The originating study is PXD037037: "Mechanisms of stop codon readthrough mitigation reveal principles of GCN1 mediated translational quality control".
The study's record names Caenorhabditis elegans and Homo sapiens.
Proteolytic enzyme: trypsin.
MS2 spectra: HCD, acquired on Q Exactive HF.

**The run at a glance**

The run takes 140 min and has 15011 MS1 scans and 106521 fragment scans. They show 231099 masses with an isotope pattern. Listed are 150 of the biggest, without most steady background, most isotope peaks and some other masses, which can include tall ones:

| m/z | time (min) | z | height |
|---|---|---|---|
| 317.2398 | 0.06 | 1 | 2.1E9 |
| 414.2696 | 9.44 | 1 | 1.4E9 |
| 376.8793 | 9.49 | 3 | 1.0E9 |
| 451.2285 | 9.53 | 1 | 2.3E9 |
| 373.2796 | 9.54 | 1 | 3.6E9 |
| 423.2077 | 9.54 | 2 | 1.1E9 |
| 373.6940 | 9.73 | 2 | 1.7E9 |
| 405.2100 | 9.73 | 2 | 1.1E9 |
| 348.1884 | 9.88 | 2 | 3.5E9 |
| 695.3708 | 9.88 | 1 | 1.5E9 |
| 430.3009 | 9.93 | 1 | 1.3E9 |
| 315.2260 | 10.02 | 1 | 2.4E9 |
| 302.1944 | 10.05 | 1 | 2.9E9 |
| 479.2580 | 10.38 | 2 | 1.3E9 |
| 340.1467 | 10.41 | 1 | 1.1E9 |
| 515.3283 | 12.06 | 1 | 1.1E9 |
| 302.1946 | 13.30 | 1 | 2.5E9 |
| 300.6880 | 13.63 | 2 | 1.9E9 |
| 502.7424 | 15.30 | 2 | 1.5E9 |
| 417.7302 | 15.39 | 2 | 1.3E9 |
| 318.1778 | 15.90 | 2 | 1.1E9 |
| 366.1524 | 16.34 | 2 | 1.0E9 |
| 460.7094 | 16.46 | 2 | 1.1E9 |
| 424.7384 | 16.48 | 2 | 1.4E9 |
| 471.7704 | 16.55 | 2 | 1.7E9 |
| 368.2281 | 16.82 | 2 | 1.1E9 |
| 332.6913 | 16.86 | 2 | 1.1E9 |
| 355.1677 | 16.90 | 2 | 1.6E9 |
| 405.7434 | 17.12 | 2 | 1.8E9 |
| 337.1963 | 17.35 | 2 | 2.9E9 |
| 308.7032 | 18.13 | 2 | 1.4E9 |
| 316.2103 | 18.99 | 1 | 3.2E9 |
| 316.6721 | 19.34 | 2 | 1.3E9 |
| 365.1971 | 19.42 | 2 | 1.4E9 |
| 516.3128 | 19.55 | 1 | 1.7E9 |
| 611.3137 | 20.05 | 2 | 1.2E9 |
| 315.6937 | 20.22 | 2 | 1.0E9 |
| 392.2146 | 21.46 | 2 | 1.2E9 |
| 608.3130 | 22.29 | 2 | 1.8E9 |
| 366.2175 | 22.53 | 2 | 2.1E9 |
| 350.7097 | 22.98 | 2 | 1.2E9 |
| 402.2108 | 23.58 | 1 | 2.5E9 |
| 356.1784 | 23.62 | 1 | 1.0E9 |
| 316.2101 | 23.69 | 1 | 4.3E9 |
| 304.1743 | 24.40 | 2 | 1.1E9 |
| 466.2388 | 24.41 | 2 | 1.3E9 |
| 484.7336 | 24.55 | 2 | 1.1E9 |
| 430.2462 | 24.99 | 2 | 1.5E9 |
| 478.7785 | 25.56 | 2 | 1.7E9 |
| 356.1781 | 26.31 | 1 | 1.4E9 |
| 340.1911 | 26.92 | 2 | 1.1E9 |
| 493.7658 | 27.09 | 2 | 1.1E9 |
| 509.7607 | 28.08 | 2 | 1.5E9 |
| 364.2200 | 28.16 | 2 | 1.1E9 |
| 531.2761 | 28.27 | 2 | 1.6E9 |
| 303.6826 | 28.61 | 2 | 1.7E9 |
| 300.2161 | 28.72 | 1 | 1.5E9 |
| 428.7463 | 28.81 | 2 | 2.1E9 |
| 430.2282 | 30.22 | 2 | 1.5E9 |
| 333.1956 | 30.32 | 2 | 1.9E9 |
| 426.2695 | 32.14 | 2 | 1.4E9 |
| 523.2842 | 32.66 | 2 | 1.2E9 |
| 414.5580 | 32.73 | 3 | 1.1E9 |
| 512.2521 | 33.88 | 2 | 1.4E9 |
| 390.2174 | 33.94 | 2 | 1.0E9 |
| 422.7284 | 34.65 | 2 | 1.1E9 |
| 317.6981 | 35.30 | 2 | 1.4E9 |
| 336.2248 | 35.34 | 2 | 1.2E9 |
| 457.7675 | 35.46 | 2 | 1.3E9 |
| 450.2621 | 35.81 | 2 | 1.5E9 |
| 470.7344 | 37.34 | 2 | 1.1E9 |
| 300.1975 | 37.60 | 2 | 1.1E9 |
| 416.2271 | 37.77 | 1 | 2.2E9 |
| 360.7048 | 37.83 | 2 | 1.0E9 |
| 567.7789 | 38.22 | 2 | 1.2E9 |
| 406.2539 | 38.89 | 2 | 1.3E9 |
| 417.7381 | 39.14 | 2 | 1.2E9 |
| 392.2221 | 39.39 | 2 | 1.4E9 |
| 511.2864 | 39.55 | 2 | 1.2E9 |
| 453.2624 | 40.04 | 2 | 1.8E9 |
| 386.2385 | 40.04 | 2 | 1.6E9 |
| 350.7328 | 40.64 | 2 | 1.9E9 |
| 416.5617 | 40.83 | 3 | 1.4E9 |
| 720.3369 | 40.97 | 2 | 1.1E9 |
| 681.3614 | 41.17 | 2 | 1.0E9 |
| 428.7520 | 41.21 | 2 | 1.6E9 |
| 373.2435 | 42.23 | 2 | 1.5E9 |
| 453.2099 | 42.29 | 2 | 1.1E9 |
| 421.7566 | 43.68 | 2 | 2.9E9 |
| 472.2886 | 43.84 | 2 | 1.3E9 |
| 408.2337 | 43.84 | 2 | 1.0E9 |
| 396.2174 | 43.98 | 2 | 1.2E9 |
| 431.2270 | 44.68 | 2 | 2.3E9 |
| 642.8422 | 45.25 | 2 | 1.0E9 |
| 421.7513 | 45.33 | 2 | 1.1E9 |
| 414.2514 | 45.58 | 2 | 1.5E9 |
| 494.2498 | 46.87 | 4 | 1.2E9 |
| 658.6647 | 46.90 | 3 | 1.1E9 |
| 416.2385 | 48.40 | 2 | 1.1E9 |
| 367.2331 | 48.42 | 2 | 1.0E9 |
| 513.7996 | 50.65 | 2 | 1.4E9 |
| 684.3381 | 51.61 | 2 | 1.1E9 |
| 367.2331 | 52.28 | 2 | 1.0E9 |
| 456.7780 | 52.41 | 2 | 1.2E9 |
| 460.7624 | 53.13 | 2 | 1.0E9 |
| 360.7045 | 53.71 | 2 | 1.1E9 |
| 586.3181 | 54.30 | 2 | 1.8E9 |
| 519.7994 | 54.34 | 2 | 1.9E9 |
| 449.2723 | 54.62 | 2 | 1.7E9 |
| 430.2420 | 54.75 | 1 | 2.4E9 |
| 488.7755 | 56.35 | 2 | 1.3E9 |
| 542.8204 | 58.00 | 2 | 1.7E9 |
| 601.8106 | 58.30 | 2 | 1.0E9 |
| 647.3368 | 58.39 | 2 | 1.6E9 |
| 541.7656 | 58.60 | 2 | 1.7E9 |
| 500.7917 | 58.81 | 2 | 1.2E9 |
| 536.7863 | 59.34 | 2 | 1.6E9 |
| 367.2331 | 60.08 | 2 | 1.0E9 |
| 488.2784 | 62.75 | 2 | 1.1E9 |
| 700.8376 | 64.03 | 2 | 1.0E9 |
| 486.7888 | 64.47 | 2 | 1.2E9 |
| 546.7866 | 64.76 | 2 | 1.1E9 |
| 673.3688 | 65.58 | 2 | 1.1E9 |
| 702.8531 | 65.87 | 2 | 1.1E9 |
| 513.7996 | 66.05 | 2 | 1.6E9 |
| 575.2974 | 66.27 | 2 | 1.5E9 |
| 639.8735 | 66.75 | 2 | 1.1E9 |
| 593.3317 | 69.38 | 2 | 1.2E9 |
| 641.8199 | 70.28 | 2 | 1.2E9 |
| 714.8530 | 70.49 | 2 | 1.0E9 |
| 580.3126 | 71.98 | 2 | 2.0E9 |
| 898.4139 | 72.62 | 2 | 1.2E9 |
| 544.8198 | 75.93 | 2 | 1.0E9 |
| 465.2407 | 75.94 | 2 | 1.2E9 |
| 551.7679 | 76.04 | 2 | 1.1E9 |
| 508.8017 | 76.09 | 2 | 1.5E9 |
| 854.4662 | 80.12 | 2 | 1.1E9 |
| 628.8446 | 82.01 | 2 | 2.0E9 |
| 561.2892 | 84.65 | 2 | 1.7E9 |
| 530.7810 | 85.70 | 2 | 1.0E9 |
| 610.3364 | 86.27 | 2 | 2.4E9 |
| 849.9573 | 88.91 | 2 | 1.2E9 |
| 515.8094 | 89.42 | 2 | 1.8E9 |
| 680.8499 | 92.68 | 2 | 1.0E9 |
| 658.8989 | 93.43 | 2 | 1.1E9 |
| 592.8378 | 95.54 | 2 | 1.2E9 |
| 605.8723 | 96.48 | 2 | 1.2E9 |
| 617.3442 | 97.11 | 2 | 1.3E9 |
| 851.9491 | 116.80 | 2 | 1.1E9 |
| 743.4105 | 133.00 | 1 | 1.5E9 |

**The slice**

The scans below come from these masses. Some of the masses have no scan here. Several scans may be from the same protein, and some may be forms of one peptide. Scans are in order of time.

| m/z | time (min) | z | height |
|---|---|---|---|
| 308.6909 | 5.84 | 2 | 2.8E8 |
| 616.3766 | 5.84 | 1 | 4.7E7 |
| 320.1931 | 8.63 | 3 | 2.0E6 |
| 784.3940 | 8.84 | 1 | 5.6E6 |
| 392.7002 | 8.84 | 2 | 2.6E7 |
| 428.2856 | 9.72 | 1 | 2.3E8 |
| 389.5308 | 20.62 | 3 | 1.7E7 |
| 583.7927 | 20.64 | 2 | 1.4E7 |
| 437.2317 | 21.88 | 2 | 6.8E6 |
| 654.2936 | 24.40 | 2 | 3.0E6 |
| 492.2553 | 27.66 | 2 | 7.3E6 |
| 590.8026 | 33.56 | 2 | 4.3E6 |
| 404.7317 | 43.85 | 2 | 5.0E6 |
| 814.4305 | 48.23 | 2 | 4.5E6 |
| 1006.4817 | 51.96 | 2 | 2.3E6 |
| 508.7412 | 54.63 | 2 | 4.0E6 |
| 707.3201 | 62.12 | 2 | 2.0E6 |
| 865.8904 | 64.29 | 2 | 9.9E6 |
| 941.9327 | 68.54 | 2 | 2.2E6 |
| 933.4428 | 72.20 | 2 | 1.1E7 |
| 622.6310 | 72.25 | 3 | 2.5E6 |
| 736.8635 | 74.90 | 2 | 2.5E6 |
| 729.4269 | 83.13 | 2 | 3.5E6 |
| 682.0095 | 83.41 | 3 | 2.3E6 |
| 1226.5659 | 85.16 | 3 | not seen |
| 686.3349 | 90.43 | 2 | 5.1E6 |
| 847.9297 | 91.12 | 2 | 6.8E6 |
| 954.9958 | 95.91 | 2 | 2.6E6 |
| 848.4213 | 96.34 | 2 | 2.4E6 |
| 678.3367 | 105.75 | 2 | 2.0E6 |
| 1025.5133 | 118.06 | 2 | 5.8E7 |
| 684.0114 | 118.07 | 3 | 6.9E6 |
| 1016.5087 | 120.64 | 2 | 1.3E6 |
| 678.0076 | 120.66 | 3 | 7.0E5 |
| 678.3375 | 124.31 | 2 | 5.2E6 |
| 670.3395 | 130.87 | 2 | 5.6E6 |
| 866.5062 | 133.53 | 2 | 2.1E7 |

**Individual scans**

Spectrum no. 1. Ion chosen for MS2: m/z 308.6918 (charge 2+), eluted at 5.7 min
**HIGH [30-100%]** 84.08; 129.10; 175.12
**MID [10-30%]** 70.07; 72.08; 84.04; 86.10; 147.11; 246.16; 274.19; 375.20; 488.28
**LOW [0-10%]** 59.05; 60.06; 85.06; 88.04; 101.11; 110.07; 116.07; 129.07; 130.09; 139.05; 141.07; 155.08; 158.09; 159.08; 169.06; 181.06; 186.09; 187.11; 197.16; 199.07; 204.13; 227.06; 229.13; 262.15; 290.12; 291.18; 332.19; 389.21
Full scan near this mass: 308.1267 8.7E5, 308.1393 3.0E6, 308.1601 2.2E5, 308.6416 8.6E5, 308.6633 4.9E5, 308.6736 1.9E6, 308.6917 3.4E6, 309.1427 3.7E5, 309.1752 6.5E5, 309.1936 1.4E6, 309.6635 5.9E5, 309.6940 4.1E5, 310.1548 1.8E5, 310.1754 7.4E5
Proposed peptide: KGGLGGK (prob. 0.90)
Peaks accounted for:
  84.08 immonium K-17
  86.10 immonium L/I
  101.11 a1
  129.10 y1-18
  130.09 y1-17
  147.11 y1
  187.11 y2-17
  204.13 y2
  488.28 y6

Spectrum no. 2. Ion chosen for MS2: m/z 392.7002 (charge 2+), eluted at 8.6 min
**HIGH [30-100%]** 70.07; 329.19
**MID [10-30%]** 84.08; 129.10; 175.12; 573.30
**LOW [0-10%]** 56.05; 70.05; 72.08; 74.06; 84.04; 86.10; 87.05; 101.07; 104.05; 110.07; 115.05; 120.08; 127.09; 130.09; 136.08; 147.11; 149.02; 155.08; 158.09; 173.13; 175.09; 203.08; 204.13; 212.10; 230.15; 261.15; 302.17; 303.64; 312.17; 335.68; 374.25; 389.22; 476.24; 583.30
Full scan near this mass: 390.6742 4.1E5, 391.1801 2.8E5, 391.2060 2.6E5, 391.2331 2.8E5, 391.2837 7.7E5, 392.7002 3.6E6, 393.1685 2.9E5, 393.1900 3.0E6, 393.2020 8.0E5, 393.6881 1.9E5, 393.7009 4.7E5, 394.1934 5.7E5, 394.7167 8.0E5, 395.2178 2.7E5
Proposed peptide: GGPPSQGGK (prob. 0.99)
Peaks accounted for:
  70.07 immonium P
  84.04 immonium Q-17
  84.08 immonium K-17
  87.05 a2
  101.07 immonium Q
  115.05 b2
  127.09 GP-28 internal
  129.10 y1-18
  130.09 y1-17
  147.11 y1
  155.08 GP internal
  204.13 y2
  212.10 b3
  261.15 y3
  335.68 y7^2
  389.22 y4
  476.24 y5
  573.30 y6

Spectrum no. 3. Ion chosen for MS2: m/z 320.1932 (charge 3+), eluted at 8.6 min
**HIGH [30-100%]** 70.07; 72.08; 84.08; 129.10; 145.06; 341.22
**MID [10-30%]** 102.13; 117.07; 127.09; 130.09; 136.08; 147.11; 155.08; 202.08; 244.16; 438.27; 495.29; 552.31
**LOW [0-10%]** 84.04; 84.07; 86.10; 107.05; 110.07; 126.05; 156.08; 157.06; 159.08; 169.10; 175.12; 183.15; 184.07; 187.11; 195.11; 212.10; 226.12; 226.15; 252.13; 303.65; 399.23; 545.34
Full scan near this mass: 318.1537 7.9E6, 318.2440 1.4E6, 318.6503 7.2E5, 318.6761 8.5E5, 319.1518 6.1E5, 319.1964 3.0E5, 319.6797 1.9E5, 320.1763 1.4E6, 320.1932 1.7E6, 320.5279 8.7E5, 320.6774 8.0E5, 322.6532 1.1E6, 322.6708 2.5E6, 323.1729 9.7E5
Proposed peptide: KVDAGGK(+57.02)VK (prob. 0.35); alternatively SNLREIVK (prob. 0.10)
The fragments do not clearly separate these candidates.
Peaks accounted for, taking the likeliest candidate:
  72.08 immonium V
  84.08 immonium K-17
  129.10 y1-18
  130.09 y1-17
  147.11 y1
  545.34 y5

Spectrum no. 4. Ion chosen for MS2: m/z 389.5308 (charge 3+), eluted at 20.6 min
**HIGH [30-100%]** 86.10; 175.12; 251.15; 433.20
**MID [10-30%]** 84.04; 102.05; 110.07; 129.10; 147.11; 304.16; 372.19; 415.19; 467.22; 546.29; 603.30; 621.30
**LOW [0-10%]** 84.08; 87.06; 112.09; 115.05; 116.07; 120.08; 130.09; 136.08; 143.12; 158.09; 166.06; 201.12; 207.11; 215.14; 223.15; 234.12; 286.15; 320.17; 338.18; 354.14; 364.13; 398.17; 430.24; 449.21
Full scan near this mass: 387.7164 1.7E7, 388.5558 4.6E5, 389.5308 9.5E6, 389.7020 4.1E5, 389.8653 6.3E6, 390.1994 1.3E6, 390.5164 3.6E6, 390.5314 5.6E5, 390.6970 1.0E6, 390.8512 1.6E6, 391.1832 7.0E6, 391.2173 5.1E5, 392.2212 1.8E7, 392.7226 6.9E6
Proposed peptide: LHSEPGLEER (prob. 0.99)
Peaks accounted for:
  84.04 immonium E-18
  86.10 immonium L/I
  102.05 immonium E
  110.07 immonium H
  112.09 immonium R-17
  158.09 y1-17
  175.12 y1
  223.15 a2
  251.15 b2
  286.15 y2-18
  304.16 y2
  320.17 b3-18
  338.18 b3
  354.14 HSE internal
  415.19 y3-18
  433.20 y3
  449.21 b4-18
  467.22 b4
  546.29 y4
  621.30 b6

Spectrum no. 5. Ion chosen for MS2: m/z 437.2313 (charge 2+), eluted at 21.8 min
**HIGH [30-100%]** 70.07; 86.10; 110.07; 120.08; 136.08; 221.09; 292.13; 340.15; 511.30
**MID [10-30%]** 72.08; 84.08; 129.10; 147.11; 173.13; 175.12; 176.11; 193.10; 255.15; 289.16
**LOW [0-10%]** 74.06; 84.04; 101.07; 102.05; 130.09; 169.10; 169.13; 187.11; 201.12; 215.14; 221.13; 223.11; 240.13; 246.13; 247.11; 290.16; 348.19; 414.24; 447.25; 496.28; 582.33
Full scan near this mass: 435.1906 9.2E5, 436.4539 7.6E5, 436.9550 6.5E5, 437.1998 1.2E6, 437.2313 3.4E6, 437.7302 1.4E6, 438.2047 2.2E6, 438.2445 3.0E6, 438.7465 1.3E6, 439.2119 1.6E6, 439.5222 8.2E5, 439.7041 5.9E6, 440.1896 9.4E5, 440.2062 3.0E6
Proposed peptide: YGAAPAAPR (prob. 0.99)
Peaks accounted for:
  70.07 immonium P
  136.08 immonium Y
  169.10 AP internal
  175.12 y1
  193.10 a2
  221.09 b2
  240.13 AAP internal
  255.15 y2-17
  292.13 b3
  414.24 y4
  511.30 y5
  582.33 y6

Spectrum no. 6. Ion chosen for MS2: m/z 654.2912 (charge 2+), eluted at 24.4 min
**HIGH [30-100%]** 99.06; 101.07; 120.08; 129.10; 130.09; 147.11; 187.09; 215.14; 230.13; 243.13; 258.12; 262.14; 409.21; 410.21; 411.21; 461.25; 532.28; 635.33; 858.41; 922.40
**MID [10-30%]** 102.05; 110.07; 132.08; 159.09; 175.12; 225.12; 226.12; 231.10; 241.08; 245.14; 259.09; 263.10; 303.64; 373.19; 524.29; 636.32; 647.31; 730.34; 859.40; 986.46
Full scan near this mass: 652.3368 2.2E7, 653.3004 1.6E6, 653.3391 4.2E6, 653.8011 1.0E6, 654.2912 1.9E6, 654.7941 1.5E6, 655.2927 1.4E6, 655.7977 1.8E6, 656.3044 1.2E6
Proposed peptide: AWQGAM(+15.99)DAGAASR (prob. 0.99)
Peaks accounted for:
  101.07 immonium Q
  159.09 immonium W
  175.12 y1
  230.13 a2
  258.12 b2
  461.25 y5
  532.28 y6
  647.31 y7
  730.34 y8-64
  858.41 y10-64
  922.40 y10
  986.46 y11-64

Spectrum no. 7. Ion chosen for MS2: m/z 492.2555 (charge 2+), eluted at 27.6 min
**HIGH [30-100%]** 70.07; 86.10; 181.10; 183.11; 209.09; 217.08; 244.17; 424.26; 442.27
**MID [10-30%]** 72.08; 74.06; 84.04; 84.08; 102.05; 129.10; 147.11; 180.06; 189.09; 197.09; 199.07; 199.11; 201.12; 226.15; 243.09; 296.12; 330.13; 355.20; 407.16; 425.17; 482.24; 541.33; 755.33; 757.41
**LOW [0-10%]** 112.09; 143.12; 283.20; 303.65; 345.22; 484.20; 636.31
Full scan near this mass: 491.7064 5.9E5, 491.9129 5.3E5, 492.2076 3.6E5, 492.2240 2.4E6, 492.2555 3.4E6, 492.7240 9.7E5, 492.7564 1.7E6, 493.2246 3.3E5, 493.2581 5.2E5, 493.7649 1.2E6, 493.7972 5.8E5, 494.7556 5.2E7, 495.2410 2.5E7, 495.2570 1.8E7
Proposed peptide: EPSEVPTPK (prob. 0.99)
Peaks accounted for:
  70.07 immonium P
  72.08 immonium V
  74.06 immonium T
  84.04 immonium E-18
  84.08 immonium K-17
  102.05 a1
  129.10 y1-18
  147.11 y1
  189.09 SE-28 internal
  199.07 SE-18 internal
  199.11 a2
  209.09 b2-18
  217.08 SE internal
  226.15 y2-18
  244.17 y2
  296.12 b3-18
  345.22 y3
  424.26 y4-18
  425.17 b4-18
  442.27 y4
  541.33 y5
  757.41 y7

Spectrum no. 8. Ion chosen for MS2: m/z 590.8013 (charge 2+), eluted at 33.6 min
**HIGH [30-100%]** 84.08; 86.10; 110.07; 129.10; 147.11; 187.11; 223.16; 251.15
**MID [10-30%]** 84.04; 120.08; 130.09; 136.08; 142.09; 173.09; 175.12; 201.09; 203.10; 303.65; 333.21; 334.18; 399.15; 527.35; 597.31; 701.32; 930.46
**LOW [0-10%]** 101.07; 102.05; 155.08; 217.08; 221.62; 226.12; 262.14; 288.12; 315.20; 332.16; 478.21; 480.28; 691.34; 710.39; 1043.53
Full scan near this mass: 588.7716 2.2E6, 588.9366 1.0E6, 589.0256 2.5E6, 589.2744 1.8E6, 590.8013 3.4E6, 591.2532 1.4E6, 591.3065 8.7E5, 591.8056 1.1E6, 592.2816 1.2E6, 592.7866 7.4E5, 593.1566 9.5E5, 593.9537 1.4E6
Proposed peptide: HLTDAYFK(+58.01)K (prob. 0.75)
Peaks accounted for:
  84.08 immonium K-17
  86.10 immonium L/I
  110.07 immonium H
  120.08 immonium F
  129.10 y1-18
  130.09 y1-17
  136.08 immonium Y
  147.11 y1
  217.08 TD internal
  223.16 a2
  251.15 b2
  288.12 TDA internal
  315.20 y2-18
  333.21 y2
  334.18 FK(+58.01) internal
  480.28 y3
  701.32 b6
  930.46 y7
  1043.53 y8

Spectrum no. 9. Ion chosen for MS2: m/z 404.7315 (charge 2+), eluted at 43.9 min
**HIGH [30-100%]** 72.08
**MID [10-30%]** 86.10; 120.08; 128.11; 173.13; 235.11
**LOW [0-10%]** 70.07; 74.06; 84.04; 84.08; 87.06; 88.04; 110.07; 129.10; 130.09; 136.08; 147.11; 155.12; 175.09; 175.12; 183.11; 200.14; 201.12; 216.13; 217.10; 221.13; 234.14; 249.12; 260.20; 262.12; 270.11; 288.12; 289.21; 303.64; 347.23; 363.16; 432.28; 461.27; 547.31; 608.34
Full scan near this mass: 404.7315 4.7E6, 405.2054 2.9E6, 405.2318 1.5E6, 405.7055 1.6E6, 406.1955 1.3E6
Proposed peptide: VTFNLSK (prob. 0.99)
Peaks accounted for:
  72.08 immonium V
  74.06 immonium T
  84.08 immonium K-17
  86.10 immonium L/I
  87.06 immonium N
  120.08 immonium F
  129.10 y1-18
  130.09 y1-17
  147.11 y1
  173.13 a2
  183.11 b2-18
  201.12 b2
  216.13 y2-18
  221.13 TF-28 internal
  234.14 y2
  249.12 TF internal
  262.12 FN internal
  347.23 y3
  363.16 TFN internal
  461.27 y4
  608.34 y5

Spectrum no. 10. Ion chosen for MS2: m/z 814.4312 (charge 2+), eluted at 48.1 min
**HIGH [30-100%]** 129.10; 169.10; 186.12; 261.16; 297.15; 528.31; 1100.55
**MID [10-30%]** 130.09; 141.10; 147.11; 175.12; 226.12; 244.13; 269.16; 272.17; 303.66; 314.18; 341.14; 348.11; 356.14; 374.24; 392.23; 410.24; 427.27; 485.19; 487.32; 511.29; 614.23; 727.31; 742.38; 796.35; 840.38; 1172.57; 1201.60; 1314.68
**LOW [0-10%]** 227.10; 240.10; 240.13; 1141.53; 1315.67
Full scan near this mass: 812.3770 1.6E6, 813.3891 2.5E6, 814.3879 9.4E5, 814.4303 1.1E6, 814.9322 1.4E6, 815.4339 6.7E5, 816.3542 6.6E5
Proposed peptide: KGGLGGKM(+15.99)NSGPPGLGGK (prob. 0.60)
Peaks accounted for:
  129.10 y1-18
  130.09 y1-17
  147.11 y1
  169.10 b2-17
  186.12 b2
  226.12 b3-17
  244.13 y3-17
  261.16 y3
  374.24 y4
  511.29 y6-17
  528.31 y6
  1100.55 b12

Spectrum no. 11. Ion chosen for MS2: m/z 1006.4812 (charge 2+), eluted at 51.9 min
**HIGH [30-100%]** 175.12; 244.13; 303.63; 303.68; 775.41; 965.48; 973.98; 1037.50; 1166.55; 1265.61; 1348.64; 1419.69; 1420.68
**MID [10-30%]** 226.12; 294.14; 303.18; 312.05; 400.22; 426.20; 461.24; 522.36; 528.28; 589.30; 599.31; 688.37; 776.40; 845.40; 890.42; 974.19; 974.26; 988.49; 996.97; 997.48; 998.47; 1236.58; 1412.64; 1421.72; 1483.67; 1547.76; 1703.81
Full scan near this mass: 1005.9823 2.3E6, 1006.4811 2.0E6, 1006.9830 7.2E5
Proposed peptide: KN(+0.98)GVQAM(+15.99)VEFDSVQSAQR isolated at M+1 (prob. 0.90)
Peaks accounted for:
  175.12 y1
  226.12 b2-18
  244.13 b2
  303.18 y2
  400.22 b4
  461.24 y4
  528.28 b5
  589.30 y5
  599.31 b6
  688.37 y6
  775.41 y7
  845.40 b8
  890.42 y8
  973.98 precursor-64^2
  996.97 precursor-18^2
  997.48 precursor-17^2
  1037.50 y9
  1166.55 y10
  1265.61 y11
  1348.64 y12-64
  1412.64 y12
  1483.67 y13

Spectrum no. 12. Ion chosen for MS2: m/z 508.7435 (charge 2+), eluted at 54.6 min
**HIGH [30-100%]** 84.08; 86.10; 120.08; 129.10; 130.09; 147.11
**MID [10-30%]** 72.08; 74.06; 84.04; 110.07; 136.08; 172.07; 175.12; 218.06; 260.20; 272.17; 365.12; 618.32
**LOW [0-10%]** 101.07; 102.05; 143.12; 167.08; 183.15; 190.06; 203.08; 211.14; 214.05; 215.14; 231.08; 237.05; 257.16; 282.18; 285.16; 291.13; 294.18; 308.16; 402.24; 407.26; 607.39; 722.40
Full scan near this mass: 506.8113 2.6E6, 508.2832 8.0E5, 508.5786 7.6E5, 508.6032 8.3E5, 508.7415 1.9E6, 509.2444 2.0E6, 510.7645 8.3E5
Proposed peptide: M(+15.99)M(+15.99)DSLFLK (prob. 0.99)
Peaks accounted for:
  84.08 immonium K-17
  86.10 immonium L/I
  120.08 immonium F
  129.10 y1-18
  130.09 y1-17
  147.11 y1
  231.08 b2-64
  260.20 y2
  407.26 y3
  607.39 y5
  722.40 y6

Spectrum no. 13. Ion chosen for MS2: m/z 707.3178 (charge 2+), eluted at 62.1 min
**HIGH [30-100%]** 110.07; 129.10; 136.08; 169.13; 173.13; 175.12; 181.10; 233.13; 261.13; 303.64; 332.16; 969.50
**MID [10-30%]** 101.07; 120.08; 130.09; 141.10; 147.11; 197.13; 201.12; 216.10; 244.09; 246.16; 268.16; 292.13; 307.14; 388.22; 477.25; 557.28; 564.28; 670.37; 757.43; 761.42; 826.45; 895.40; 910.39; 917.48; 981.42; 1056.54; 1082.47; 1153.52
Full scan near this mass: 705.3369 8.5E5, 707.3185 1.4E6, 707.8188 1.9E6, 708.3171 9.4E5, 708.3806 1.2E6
Proposed peptide: M(+15.99)LATAC(+57.02)WSGLC(+57.02)K (prob. 0.99)
Peaks accounted for:
  129.10 y1-18
  130.09 y1-17
  147.11 y1
  197.13 b2-64
  233.13 a2
  261.13 b2
  268.16 b3-64
  307.14 y2
  332.16 b3
  477.25 y4
  564.28 y5
  910.39 y7
  981.42 y8
  1082.47 y9

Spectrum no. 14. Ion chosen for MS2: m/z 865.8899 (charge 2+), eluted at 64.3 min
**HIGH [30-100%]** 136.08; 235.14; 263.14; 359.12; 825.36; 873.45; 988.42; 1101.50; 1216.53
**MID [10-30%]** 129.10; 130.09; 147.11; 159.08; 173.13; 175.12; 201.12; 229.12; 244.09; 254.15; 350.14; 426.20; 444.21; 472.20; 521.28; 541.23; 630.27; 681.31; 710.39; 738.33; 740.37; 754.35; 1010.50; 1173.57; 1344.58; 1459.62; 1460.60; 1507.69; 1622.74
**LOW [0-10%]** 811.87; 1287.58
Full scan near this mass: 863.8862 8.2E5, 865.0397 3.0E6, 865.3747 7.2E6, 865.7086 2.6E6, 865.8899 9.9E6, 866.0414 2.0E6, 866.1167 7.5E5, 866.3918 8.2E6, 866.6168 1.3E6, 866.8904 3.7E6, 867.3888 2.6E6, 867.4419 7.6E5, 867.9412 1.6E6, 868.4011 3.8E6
Proposed peptide: ASLN(+0.98)GADIYSGC(+57.02)C(+57.02)TLK (prob. 0.99)
Peaks accounted for:
  129.10 y1-18
  130.09 y1-17
  136.08 immonium Y
  147.11 y1
  159.08 b2
  173.13 SL-28 internal
  201.12 SL internal
  229.12 LN(+0.98) internal
  244.09 N(+0.98)GA internal
  254.15 b3-18
  359.12 N(+0.98)GAD internal
  426.20 b5-18
  444.21 b5
  521.28 y4
  630.27 b7
  681.31 y5
  738.33 y6
  825.36 y7
  988.42 y8
  1101.50 y9
  1216.53 y10
  1287.58 y11
  1344.58 y12
  1459.62 y13

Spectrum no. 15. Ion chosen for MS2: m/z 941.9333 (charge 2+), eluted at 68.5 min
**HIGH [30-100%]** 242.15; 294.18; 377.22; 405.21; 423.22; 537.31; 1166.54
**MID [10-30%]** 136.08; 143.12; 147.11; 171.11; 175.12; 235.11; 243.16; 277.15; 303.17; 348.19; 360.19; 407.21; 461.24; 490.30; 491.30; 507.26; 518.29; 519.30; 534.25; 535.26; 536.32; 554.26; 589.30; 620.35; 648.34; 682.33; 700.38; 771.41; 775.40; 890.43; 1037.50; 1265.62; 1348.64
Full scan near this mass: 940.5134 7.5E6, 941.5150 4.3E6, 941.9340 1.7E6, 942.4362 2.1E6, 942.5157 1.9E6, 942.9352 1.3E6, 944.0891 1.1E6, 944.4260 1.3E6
Proposed peptide: N(+0.98)GVQAM(+15.99)VEFDSVQSAQR (prob. 0.90); alternatively NGVQ(+0.98)AM(+15.99)VEFDSVQSAQR (prob. 0.05)
Too few site-determining ions to place the modification firmly.
Peaks accounted for, taking the likeliest candidate:
  175.12 y1
  461.24 y4
  554.26 b6-64
  589.30 y5
  775.40 y7
  890.43 y8
  1037.50 y9
  1166.54 y10
  1348.64 y12-64

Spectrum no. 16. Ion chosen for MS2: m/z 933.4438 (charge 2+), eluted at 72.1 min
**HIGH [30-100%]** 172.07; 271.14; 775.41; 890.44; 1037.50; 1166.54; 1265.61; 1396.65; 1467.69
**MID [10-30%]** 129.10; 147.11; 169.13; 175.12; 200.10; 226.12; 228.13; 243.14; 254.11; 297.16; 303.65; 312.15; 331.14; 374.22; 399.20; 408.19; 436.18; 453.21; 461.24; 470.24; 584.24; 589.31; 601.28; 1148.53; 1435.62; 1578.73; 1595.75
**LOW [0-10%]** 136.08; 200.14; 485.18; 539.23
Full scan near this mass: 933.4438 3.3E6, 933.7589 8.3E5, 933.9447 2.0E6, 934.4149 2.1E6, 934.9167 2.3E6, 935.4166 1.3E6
Against scan 15, the neutral mass is about 16.98 Da lighter. Recurring here: scan 15's y1, y4, y5, y7, y8, y9 and y10.
Proposed peptide: NGVQAMVEFDSVQSAQR (prob. 0.99)
Peaks accounted for:
  172.07 b2
  175.12 y1
  200.10 QA internal
  200.14 VQ-28 internal
  228.13 VQ internal
  243.14 a3
  254.11 b3-17
  271.14 b3
  331.14 QAM internal
  374.22 y3
  399.20 b4
  453.21 b5-17
  461.24 y4
  470.24 b5
  584.24 b6-17
  589.31 y5
  601.28 b6
  775.41 y7
  890.44 y8
  1037.50 y9
  1148.53 y10-18
  1166.54 y10
  1265.61 y11
  1396.65 y12
  1467.69 y13
  1578.73 y14-17
  1595.75 y14

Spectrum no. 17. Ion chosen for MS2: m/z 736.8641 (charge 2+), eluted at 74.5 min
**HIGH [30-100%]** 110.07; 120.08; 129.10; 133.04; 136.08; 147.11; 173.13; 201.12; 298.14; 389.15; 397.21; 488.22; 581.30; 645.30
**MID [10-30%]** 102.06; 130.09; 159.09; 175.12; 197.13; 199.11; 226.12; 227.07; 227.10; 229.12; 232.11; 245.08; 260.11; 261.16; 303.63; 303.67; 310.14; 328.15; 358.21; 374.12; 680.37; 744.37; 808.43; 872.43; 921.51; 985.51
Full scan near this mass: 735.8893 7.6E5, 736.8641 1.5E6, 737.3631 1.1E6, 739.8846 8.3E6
Proposed peptide: DIC(+57.02)VIQVPPEM(+15.99)R (prob. 0.99)
Peaks accounted for:
  102.06 immonium E
  133.04 immonium C(cam)
  175.12 y1
  201.12 a2
  229.12 b2
  389.15 b3
  488.22 b4
  581.30 y5-64
  645.30 y5
  680.37 y6-64
  744.37 y6
  808.43 y7-64
  872.43 y7
  921.51 y8-64
  985.51 y8

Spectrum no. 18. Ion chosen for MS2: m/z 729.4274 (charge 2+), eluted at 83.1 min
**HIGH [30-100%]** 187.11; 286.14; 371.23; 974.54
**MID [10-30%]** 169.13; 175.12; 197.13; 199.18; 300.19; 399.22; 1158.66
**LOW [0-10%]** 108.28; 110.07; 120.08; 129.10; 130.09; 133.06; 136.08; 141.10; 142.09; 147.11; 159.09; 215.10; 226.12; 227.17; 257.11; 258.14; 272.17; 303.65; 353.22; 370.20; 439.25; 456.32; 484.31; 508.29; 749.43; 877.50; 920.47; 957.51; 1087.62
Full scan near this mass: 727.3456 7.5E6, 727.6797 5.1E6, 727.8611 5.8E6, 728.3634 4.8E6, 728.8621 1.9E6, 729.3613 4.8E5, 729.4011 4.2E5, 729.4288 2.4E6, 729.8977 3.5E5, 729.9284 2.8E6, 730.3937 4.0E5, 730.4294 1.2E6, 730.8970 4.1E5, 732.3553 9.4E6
Proposed peptide: IK(+58.01)AIPQLQGYLR (prob. 0.75)
Peaks accounted for:
  136.08 immonium Y
  175.12 y1
  226.12 PQ internal
  258.14 K(+58.01)A internal
  300.19 b2
  353.22 b3-18
  371.23 b3
  439.25 y7^2
  456.32 a4
  484.31 b4
  508.29 y4
  749.43 y6
  877.50 y7
  957.51 y8-17
  974.54 y8
  1087.62 y9
  1158.66 y10

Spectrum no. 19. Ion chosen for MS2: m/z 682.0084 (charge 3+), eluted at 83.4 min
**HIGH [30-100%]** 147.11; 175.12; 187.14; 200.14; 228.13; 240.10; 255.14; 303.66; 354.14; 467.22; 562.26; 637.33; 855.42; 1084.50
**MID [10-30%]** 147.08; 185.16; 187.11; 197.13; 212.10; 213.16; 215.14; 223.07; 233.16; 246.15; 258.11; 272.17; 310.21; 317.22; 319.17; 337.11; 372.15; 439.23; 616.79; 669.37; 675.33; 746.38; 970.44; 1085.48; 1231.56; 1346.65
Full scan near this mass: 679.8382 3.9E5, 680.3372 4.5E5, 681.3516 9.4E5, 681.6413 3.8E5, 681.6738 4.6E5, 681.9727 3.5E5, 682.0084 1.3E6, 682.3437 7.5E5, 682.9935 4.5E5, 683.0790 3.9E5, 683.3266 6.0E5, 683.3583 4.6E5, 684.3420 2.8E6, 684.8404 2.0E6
Proposed peptide: EQNLITLFNDGEHSQGLK isolated at M+1 (prob. 0.99)
Peaks accounted for:
  147.11 y1
  240.10 b2-18
  258.11 b2
  317.22 y3
  354.14 b3-18
  372.15 b3
  467.22 b4-18
  669.37 y6
  855.42 y8
  970.44 y9
  1084.50 y10
  1231.56 y11

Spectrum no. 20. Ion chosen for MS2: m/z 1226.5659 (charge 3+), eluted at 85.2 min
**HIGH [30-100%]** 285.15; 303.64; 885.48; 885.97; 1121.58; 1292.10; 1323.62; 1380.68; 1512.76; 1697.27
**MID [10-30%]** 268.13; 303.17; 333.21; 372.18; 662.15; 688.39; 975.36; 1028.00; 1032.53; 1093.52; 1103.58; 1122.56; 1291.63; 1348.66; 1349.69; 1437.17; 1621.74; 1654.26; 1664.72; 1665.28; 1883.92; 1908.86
Proposed peptide: NAVSGSEC(+57.02)LLSM(+15.99)VEEGNPHHYFVATQDQNLSVK isolated at M+1 (prob. 0.40); alternatively NAVSGSEC(+57.02)LLSM(+15.99)VEEGN(+0.98)PHHYFVATQDQNLSVK (prob. 0.05)
The extra dalton could be deamidation or an isotope peak.
Peaks accounted for, taking the likeliest candidate:
  268.13 b3-17
  285.15 b3
  333.21 y3
  372.18 b4
  688.39 y6
  1028.00 y18^2
  1032.53 y9
  1103.58 y10
  1323.62 y23^2
  1349.69 y12
  1512.76 y13
  1883.92 y16

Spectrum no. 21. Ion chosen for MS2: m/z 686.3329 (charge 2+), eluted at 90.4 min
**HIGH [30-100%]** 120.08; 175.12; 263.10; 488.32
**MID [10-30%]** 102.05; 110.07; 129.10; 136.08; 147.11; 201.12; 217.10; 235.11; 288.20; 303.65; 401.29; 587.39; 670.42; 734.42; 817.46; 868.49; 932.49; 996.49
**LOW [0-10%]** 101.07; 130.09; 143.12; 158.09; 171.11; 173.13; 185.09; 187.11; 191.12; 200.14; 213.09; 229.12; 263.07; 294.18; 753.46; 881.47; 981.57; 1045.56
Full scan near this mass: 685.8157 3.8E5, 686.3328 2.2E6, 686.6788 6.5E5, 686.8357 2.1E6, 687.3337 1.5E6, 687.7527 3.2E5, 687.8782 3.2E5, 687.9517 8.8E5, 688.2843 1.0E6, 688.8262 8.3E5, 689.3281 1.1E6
Proposed peptide: FDIDM(+15.99)M(+15.99)VSLLR (prob. 0.99)
Peaks accounted for:
  120.08 immonium F
  158.09 y1-17
  173.13 SL-28 internal
  175.12 y1
  187.11 VS internal
  201.12 SL internal
  229.12 DI internal
  235.11 a2
  263.07 DM(+15.99) internal
  263.10 b2
  288.20 y2
  401.29 y3
  488.32 y4
  587.39 y5
  670.42 y6-64
  734.42 y6
  817.46 y7-64
  932.49 y8-64
  996.49 y8
  1045.56 y9-64

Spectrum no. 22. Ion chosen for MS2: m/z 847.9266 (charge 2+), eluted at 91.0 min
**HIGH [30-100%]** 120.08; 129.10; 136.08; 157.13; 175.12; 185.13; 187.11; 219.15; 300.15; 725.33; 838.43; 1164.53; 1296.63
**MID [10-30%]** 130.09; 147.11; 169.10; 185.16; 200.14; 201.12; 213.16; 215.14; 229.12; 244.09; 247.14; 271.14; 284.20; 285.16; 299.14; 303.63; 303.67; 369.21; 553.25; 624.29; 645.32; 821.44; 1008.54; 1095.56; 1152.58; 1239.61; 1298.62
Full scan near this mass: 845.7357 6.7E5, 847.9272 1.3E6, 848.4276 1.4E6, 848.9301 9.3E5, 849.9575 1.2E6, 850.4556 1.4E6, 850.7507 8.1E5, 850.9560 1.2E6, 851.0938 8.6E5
Proposed peptide: ALDVGSGSGILTAC(+57.02)FAR (prob. 0.99)
Peaks accounted for:
  120.08 immonium F
  157.13 a2
  175.12 y1
  185.13 b2
  201.12 LD-28 internal
  215.14 LT internal
  229.12 LD internal
  284.20 GIL internal
  300.15 b3
  553.25 y4
  624.29 y5
  725.33 y6
  838.43 y7
  1008.54 y9
  1095.56 y10
  1152.58 y11
  1239.61 y12
  1296.63 y13

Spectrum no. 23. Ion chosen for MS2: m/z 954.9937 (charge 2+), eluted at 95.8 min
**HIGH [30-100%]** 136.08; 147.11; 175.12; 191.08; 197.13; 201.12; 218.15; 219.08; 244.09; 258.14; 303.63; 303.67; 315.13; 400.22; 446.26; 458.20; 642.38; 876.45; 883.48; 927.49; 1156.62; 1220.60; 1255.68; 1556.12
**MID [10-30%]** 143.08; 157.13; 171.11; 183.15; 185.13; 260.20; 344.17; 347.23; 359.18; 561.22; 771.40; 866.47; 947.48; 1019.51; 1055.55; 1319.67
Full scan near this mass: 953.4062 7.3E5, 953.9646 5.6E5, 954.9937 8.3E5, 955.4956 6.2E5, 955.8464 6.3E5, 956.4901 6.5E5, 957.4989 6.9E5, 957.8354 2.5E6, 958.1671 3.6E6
Proposed peptide: not identified

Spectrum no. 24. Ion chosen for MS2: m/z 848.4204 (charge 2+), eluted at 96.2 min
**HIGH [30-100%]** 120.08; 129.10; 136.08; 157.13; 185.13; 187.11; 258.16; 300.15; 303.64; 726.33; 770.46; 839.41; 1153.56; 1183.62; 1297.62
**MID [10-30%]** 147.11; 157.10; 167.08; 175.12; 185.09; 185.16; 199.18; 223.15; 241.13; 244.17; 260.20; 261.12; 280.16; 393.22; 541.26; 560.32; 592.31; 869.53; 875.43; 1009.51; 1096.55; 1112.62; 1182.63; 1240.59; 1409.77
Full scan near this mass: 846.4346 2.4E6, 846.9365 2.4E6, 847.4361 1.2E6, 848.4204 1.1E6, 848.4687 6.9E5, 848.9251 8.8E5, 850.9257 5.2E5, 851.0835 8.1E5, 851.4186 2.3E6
Proposed peptide: not identified

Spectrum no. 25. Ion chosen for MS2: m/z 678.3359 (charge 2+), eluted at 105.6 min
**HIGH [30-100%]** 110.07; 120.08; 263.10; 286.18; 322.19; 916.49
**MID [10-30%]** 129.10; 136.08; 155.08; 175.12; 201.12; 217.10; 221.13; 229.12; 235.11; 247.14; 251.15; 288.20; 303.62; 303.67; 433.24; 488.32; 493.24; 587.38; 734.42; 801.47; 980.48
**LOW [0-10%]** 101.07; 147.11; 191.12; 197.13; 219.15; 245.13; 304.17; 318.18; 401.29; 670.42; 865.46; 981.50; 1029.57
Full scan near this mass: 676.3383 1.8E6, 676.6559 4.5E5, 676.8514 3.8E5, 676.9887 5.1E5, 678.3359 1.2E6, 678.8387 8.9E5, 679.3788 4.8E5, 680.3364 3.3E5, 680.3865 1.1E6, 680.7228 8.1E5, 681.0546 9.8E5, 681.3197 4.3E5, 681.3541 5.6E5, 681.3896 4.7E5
Compared with scan 21, the neutral mass is about 15.99 Da lighter. Shared peaks include that scan's b2, y1, y2, y3, y4, y5 and y6. Moved by the same mass: that scan's y8 to 980.48.
Proposed peptide: FDIDMM(+15.99)VSLLR (prob. 0.95)
Peaks accounted for:
  120.08 immonium F
  175.12 y1
  235.11 a2
  263.10 b2
  288.20 y2
  401.29 y3
  488.32 y4
  587.38 y5
  670.42 y6-64
  734.42 y6
  801.47 y7-64
  865.46 y7
  916.49 y8-64
  980.48 y8
  1029.57 y9-64

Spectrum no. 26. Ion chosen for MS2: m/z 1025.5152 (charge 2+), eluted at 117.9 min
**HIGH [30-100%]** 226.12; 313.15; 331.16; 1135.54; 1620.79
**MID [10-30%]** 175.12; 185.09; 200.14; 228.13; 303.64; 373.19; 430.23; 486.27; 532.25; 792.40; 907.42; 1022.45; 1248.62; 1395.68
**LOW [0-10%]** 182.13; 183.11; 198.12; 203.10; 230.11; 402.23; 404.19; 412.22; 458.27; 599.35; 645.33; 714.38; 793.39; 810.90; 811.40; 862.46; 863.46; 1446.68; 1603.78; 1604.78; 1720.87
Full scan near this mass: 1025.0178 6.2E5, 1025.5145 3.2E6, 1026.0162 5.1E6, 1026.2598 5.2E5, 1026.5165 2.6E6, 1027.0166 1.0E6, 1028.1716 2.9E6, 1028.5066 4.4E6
Proposed peptide: TTQVPQFILDDFIQNDR (prob. 0.99)
Peaks accounted for:
  175.12 y1
  185.09 b2-18
  198.12 PQ-28 internal
  200.14 QV-28 internal
  203.10 b2
  226.12 PQ internal
  228.13 QV internal
  230.11 TQ internal
  313.15 b3-18
  331.16 b3
  373.19 PQF internal
  402.23 a4
  404.19 y3
  412.22 b4-18
  430.23 b4
  486.27 PQFI internal
  532.25 y4
  599.35 PQFIL internal
  645.33 y5
  714.38 PQFILD internal
  792.40 y6
  810.90 y13^2
  811.40 y13^2 isotope
  907.42 y7
  1022.45 y8
  1135.54 y9
  1248.62 y10
  1395.68 y11
  1603.78 y13-17
  1604.78 y13-17 isotope
  1620.79 y13

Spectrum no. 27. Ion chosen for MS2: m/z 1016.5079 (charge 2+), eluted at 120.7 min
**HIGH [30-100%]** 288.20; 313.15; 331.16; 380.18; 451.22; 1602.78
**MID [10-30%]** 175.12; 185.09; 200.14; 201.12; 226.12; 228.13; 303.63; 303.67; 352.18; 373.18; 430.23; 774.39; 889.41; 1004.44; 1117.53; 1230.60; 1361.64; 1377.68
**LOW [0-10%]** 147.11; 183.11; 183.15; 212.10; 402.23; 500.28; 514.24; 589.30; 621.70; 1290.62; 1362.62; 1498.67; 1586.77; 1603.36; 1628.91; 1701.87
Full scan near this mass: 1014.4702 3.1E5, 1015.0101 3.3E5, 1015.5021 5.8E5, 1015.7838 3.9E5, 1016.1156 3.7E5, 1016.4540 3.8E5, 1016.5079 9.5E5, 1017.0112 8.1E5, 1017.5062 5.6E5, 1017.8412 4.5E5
Compared with scan 26, this peptide measures about 18.01 Da lighter. Recurring here: that scan's b3, b4 and y1. Shifted by that mass: that scan's y4 to 514.24, y6 to 774.39, y7 to 889.41, y8 to 1004.44, y9 to 1117.53.
Proposed peptide: TTQVPQFILDDFIQND(-18.01)R (prob. 0.85)
Peaks accounted for:
  175.12 y1
  185.09 b2-18
  200.14 QV-28 internal
  226.12 PQ internal
  228.13 QV internal
  313.15 b3-18
  331.16 b3
  373.18 PQF internal
  430.23 b4
  514.24 y4
  774.39 y6
  889.41 y7
  1004.44 y8
  1117.53 y9
  1230.60 y10
  1377.68 y11
  1602.78 y13
  1701.87 y14

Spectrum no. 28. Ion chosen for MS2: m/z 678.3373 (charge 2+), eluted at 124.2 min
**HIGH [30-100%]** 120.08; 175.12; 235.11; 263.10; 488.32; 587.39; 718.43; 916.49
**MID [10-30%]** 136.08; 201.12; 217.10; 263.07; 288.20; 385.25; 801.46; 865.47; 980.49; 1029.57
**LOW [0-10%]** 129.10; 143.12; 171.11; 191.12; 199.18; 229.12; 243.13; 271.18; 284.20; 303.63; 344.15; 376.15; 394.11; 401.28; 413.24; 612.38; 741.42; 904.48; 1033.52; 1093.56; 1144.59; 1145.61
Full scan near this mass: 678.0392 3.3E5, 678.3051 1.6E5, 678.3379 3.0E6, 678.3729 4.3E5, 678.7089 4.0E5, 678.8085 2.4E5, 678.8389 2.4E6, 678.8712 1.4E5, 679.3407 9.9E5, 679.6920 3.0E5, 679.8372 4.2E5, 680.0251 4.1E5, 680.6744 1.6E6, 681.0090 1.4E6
Same precursor as scan 25, but 19 min later. A modification may sit on another residue here, which would move the fragments between the two sites. Recurring here: scan 25's b2, y1, y2, y3, y4, y5, y7 and y8.
Proposed peptide: FDIDM(+15.99)MVSLLR (prob. 0.98)
Peaks accounted for:
  120.08 immonium F
  175.12 y1
  201.12 SL internal
  229.12 DI internal
  235.11 a2
  263.07 DM(+15.99) internal
  263.10 b2
  271.18 y2-17
  288.20 y2
  376.15 IDM(+15.99) internal
  394.11 DM(+15.99)M internal
  401.28 y3
  488.32 y4
  587.39 y5
  718.43 y6
  801.46 y7-64
  865.47 y7
  916.49 y8-64
  980.49 y8
  1029.57 y9-64

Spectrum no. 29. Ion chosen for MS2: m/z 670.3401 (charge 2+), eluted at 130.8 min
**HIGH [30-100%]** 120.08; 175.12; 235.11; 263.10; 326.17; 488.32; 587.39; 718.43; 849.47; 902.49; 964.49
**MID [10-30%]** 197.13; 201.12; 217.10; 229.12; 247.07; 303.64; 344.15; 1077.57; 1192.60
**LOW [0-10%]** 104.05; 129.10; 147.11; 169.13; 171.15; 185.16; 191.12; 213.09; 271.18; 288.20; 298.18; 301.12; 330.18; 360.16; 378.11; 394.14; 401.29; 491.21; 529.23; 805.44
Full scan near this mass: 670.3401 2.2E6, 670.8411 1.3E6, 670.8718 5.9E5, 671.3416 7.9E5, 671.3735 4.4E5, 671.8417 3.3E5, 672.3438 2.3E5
Against scan 25, this peptide measures about 15.99 Da lighter. Recurring here: scan 25's b2, y1, y2, y3, y4 and y5. Shifted by that mass: scan 25's y6 to 718.43, y7 to 849.47, y8 to 964.49.
Proposed peptide: FDIDMMVSLLR (prob. 0.99)
Peaks accounted for:
  104.05 immonium M
  120.08 immonium F
  175.12 y1
  201.12 SL internal
  229.12 DI internal
  235.11 a2
  247.07 DM internal
  263.10 b2
  271.18 y2-17
  288.20 y2
  344.15 DID internal
  360.16 IDM internal
  378.11 DMM internal
  401.29 y3
  488.32 y4
  491.21 b4
  587.39 y5
  718.43 y6
  849.47 y7
  964.49 y8
  1077.57 y9
  1192.60 y10

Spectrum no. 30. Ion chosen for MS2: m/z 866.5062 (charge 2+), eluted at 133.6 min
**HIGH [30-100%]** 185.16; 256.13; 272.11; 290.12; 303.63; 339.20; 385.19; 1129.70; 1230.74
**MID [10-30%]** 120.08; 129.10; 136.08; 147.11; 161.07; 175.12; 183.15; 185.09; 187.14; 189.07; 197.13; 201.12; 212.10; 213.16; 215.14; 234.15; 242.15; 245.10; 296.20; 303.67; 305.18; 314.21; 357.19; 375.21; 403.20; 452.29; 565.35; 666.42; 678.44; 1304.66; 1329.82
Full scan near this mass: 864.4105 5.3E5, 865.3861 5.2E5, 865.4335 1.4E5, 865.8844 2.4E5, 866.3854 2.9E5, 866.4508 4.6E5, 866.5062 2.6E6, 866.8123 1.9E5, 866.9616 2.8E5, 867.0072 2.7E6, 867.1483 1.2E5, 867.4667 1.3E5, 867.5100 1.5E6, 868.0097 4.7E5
Proposed peptide: GMTLVTPLQLLLFASK (prob. 0.99)
Peaks accounted for:
  120.08 immonium F
  129.10 y1-18
  147.11 y1
  161.07 a2
  185.16 LV-28 internal
  189.07 b2
  197.13 TL-18 internal
  201.12 VT internal
  213.16 LV internal
  215.14 TL internal
  234.15 y2
  242.15 LQ internal
  272.11 b3-18
  290.12 b3
  296.20 TLV-18 internal
  305.18 y3
  314.21 TLV internal
  339.20 PLQ internal
  375.21 a4
  385.19 b4-18
  403.20 b4
  565.35 y10^2
  1129.70 y10
  1230.74 y11
  1329.82 y12

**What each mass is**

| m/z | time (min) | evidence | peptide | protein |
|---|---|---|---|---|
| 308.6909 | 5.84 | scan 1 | KGGLGGK | RRS1 |
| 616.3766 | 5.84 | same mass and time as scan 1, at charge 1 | KGGLGGK | RRS1 |
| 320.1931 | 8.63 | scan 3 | KVDAGGK(+57.02)VK (only a guess) | RPL6, if the peptide is right |
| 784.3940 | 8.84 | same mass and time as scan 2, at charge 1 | GGPPSQGGK | RRS1 |
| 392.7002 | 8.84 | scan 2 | GGPPSQGGK | RRS1 |
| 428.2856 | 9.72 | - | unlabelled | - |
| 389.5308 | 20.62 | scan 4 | LHSEPGLEER | MALSU1 |
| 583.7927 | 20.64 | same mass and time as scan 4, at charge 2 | LHSEPGLEER | MALSU1 |
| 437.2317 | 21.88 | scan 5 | YGAAPAAPR | FKRP |
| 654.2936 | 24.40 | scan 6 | AWQGAM(+15.99)DAGAASR | SAFB2 |
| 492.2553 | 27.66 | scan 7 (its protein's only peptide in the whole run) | EPSEVPTPK | HMGA1 (rests on one peptide) |
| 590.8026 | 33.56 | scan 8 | HLTDAYFK(+58.01)K (uncertain) | RPL6, if the peptide is right |
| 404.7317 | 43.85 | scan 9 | VTFNLSK | KIN |
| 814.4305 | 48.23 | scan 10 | KGGLGGKM(+15.99)NSGPPGLGGK (uncertain) | RRS1, if the peptide is right |
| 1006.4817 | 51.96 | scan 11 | KN(+0.98)GVQAM(+15.99)VEFDSVQSAQR isolated at M+1 | HNRNPL |
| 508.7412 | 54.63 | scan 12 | M(+15.99)M(+15.99)DSLFLK | MPHOSPH10 |
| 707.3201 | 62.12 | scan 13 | M(+15.99)LATAC(+57.02)WSGLC(+57.02)K | PRPF4 |
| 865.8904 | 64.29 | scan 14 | ASLN(+0.98)GADIYSGC(+57.02)C(+57.02)TLK | HNRNPL |
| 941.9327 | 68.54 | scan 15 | N(+0.98)GVQAM(+15.99)VEFDSVQSAQR (site uncertain) | HNRNPL |
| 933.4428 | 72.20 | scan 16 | NGVQAMVEFDSVQSAQR | HNRNPL |
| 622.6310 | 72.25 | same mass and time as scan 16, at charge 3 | NGVQAMVEFDSVQSAQR | HNRNPL |
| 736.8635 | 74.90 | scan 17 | DIC(+57.02)VIQVPPEM(+15.99)R | MALSU1 |
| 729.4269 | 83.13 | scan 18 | IK(+58.01)AIPQLQGYLR (uncertain) | RPL6, if the peptide is right |
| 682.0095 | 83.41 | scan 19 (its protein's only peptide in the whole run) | EQNLITLFNDGEHSQGLK isolated at M+1 | EDRF1 (rests on one peptide) |
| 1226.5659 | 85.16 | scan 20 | NAVSGSEC(+57.02)LLSM(+15.99)VEEGNPHHYFVATQDQNLSVK isolated at M+1 (only a guess) | UTP23, if the peptide is right |
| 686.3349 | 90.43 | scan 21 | FDIDM(+15.99)M(+15.99)VSLLR | MALSU1 |
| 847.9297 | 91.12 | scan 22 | ALDVGSGSGILTAC(+57.02)FAR | PCMT1 |
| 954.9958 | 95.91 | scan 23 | unlabelled | - |
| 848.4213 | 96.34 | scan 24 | unlabelled | - |
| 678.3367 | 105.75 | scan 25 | FDIDMM(+15.99)VSLLR | MALSU1 |
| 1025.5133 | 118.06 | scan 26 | TTQVPQFILDDFIQNDR | DHX9 |
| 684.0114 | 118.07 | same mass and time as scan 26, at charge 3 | TTQVPQFILDDFIQNDR | DHX9 |
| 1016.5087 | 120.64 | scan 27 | TTQVPQFILDDFIQND(-18.01)R | DHX9 |
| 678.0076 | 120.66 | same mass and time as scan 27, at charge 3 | TTQVPQFILDDFIQND(-18.01)R | DHX9 |
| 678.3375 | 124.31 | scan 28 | FDIDM(+15.99)MVSLLR | MALSU1 |
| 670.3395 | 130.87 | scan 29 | FDIDMMVSLLR | MALSU1 |
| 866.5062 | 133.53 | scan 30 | GMTLVTPLQLLLFASK | DHX9 |

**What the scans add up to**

- Scans 1 and 2: 2 peptides of Ribosome biogenesis regulatory protein homolog (RRS1, Q15050, Homo sapiens). These scans cover residues 325-333 and 335-341 of its 365 residues. Scan 10 may belong here too.
- Scans 4, 17, 21, 25, 28 and 29: 3 peptides of Mitochondrial assembly of ribosomal large subunit protein 1 (MALSU1, Q96EH3, Homo sapiens). These scans cover residues 61-70, 92-102 and 108-119 of its 234 residues.
- Scans 11, 14, 15 and 16: 3 peptides of Heterogeneous nuclear ribonucleoprotein L (HNRNPL, P14866, Homo sapiens). These scans cover residues 229-246 and 249-264 of its 589 residues.
- Scans 26, 27 and 30: 2 peptides of ATP-dependent RNA helicase A (DHX9, Q08211, Homo sapiens). These scans cover residues 418-434 and 1058-1073 of its 1270 residues.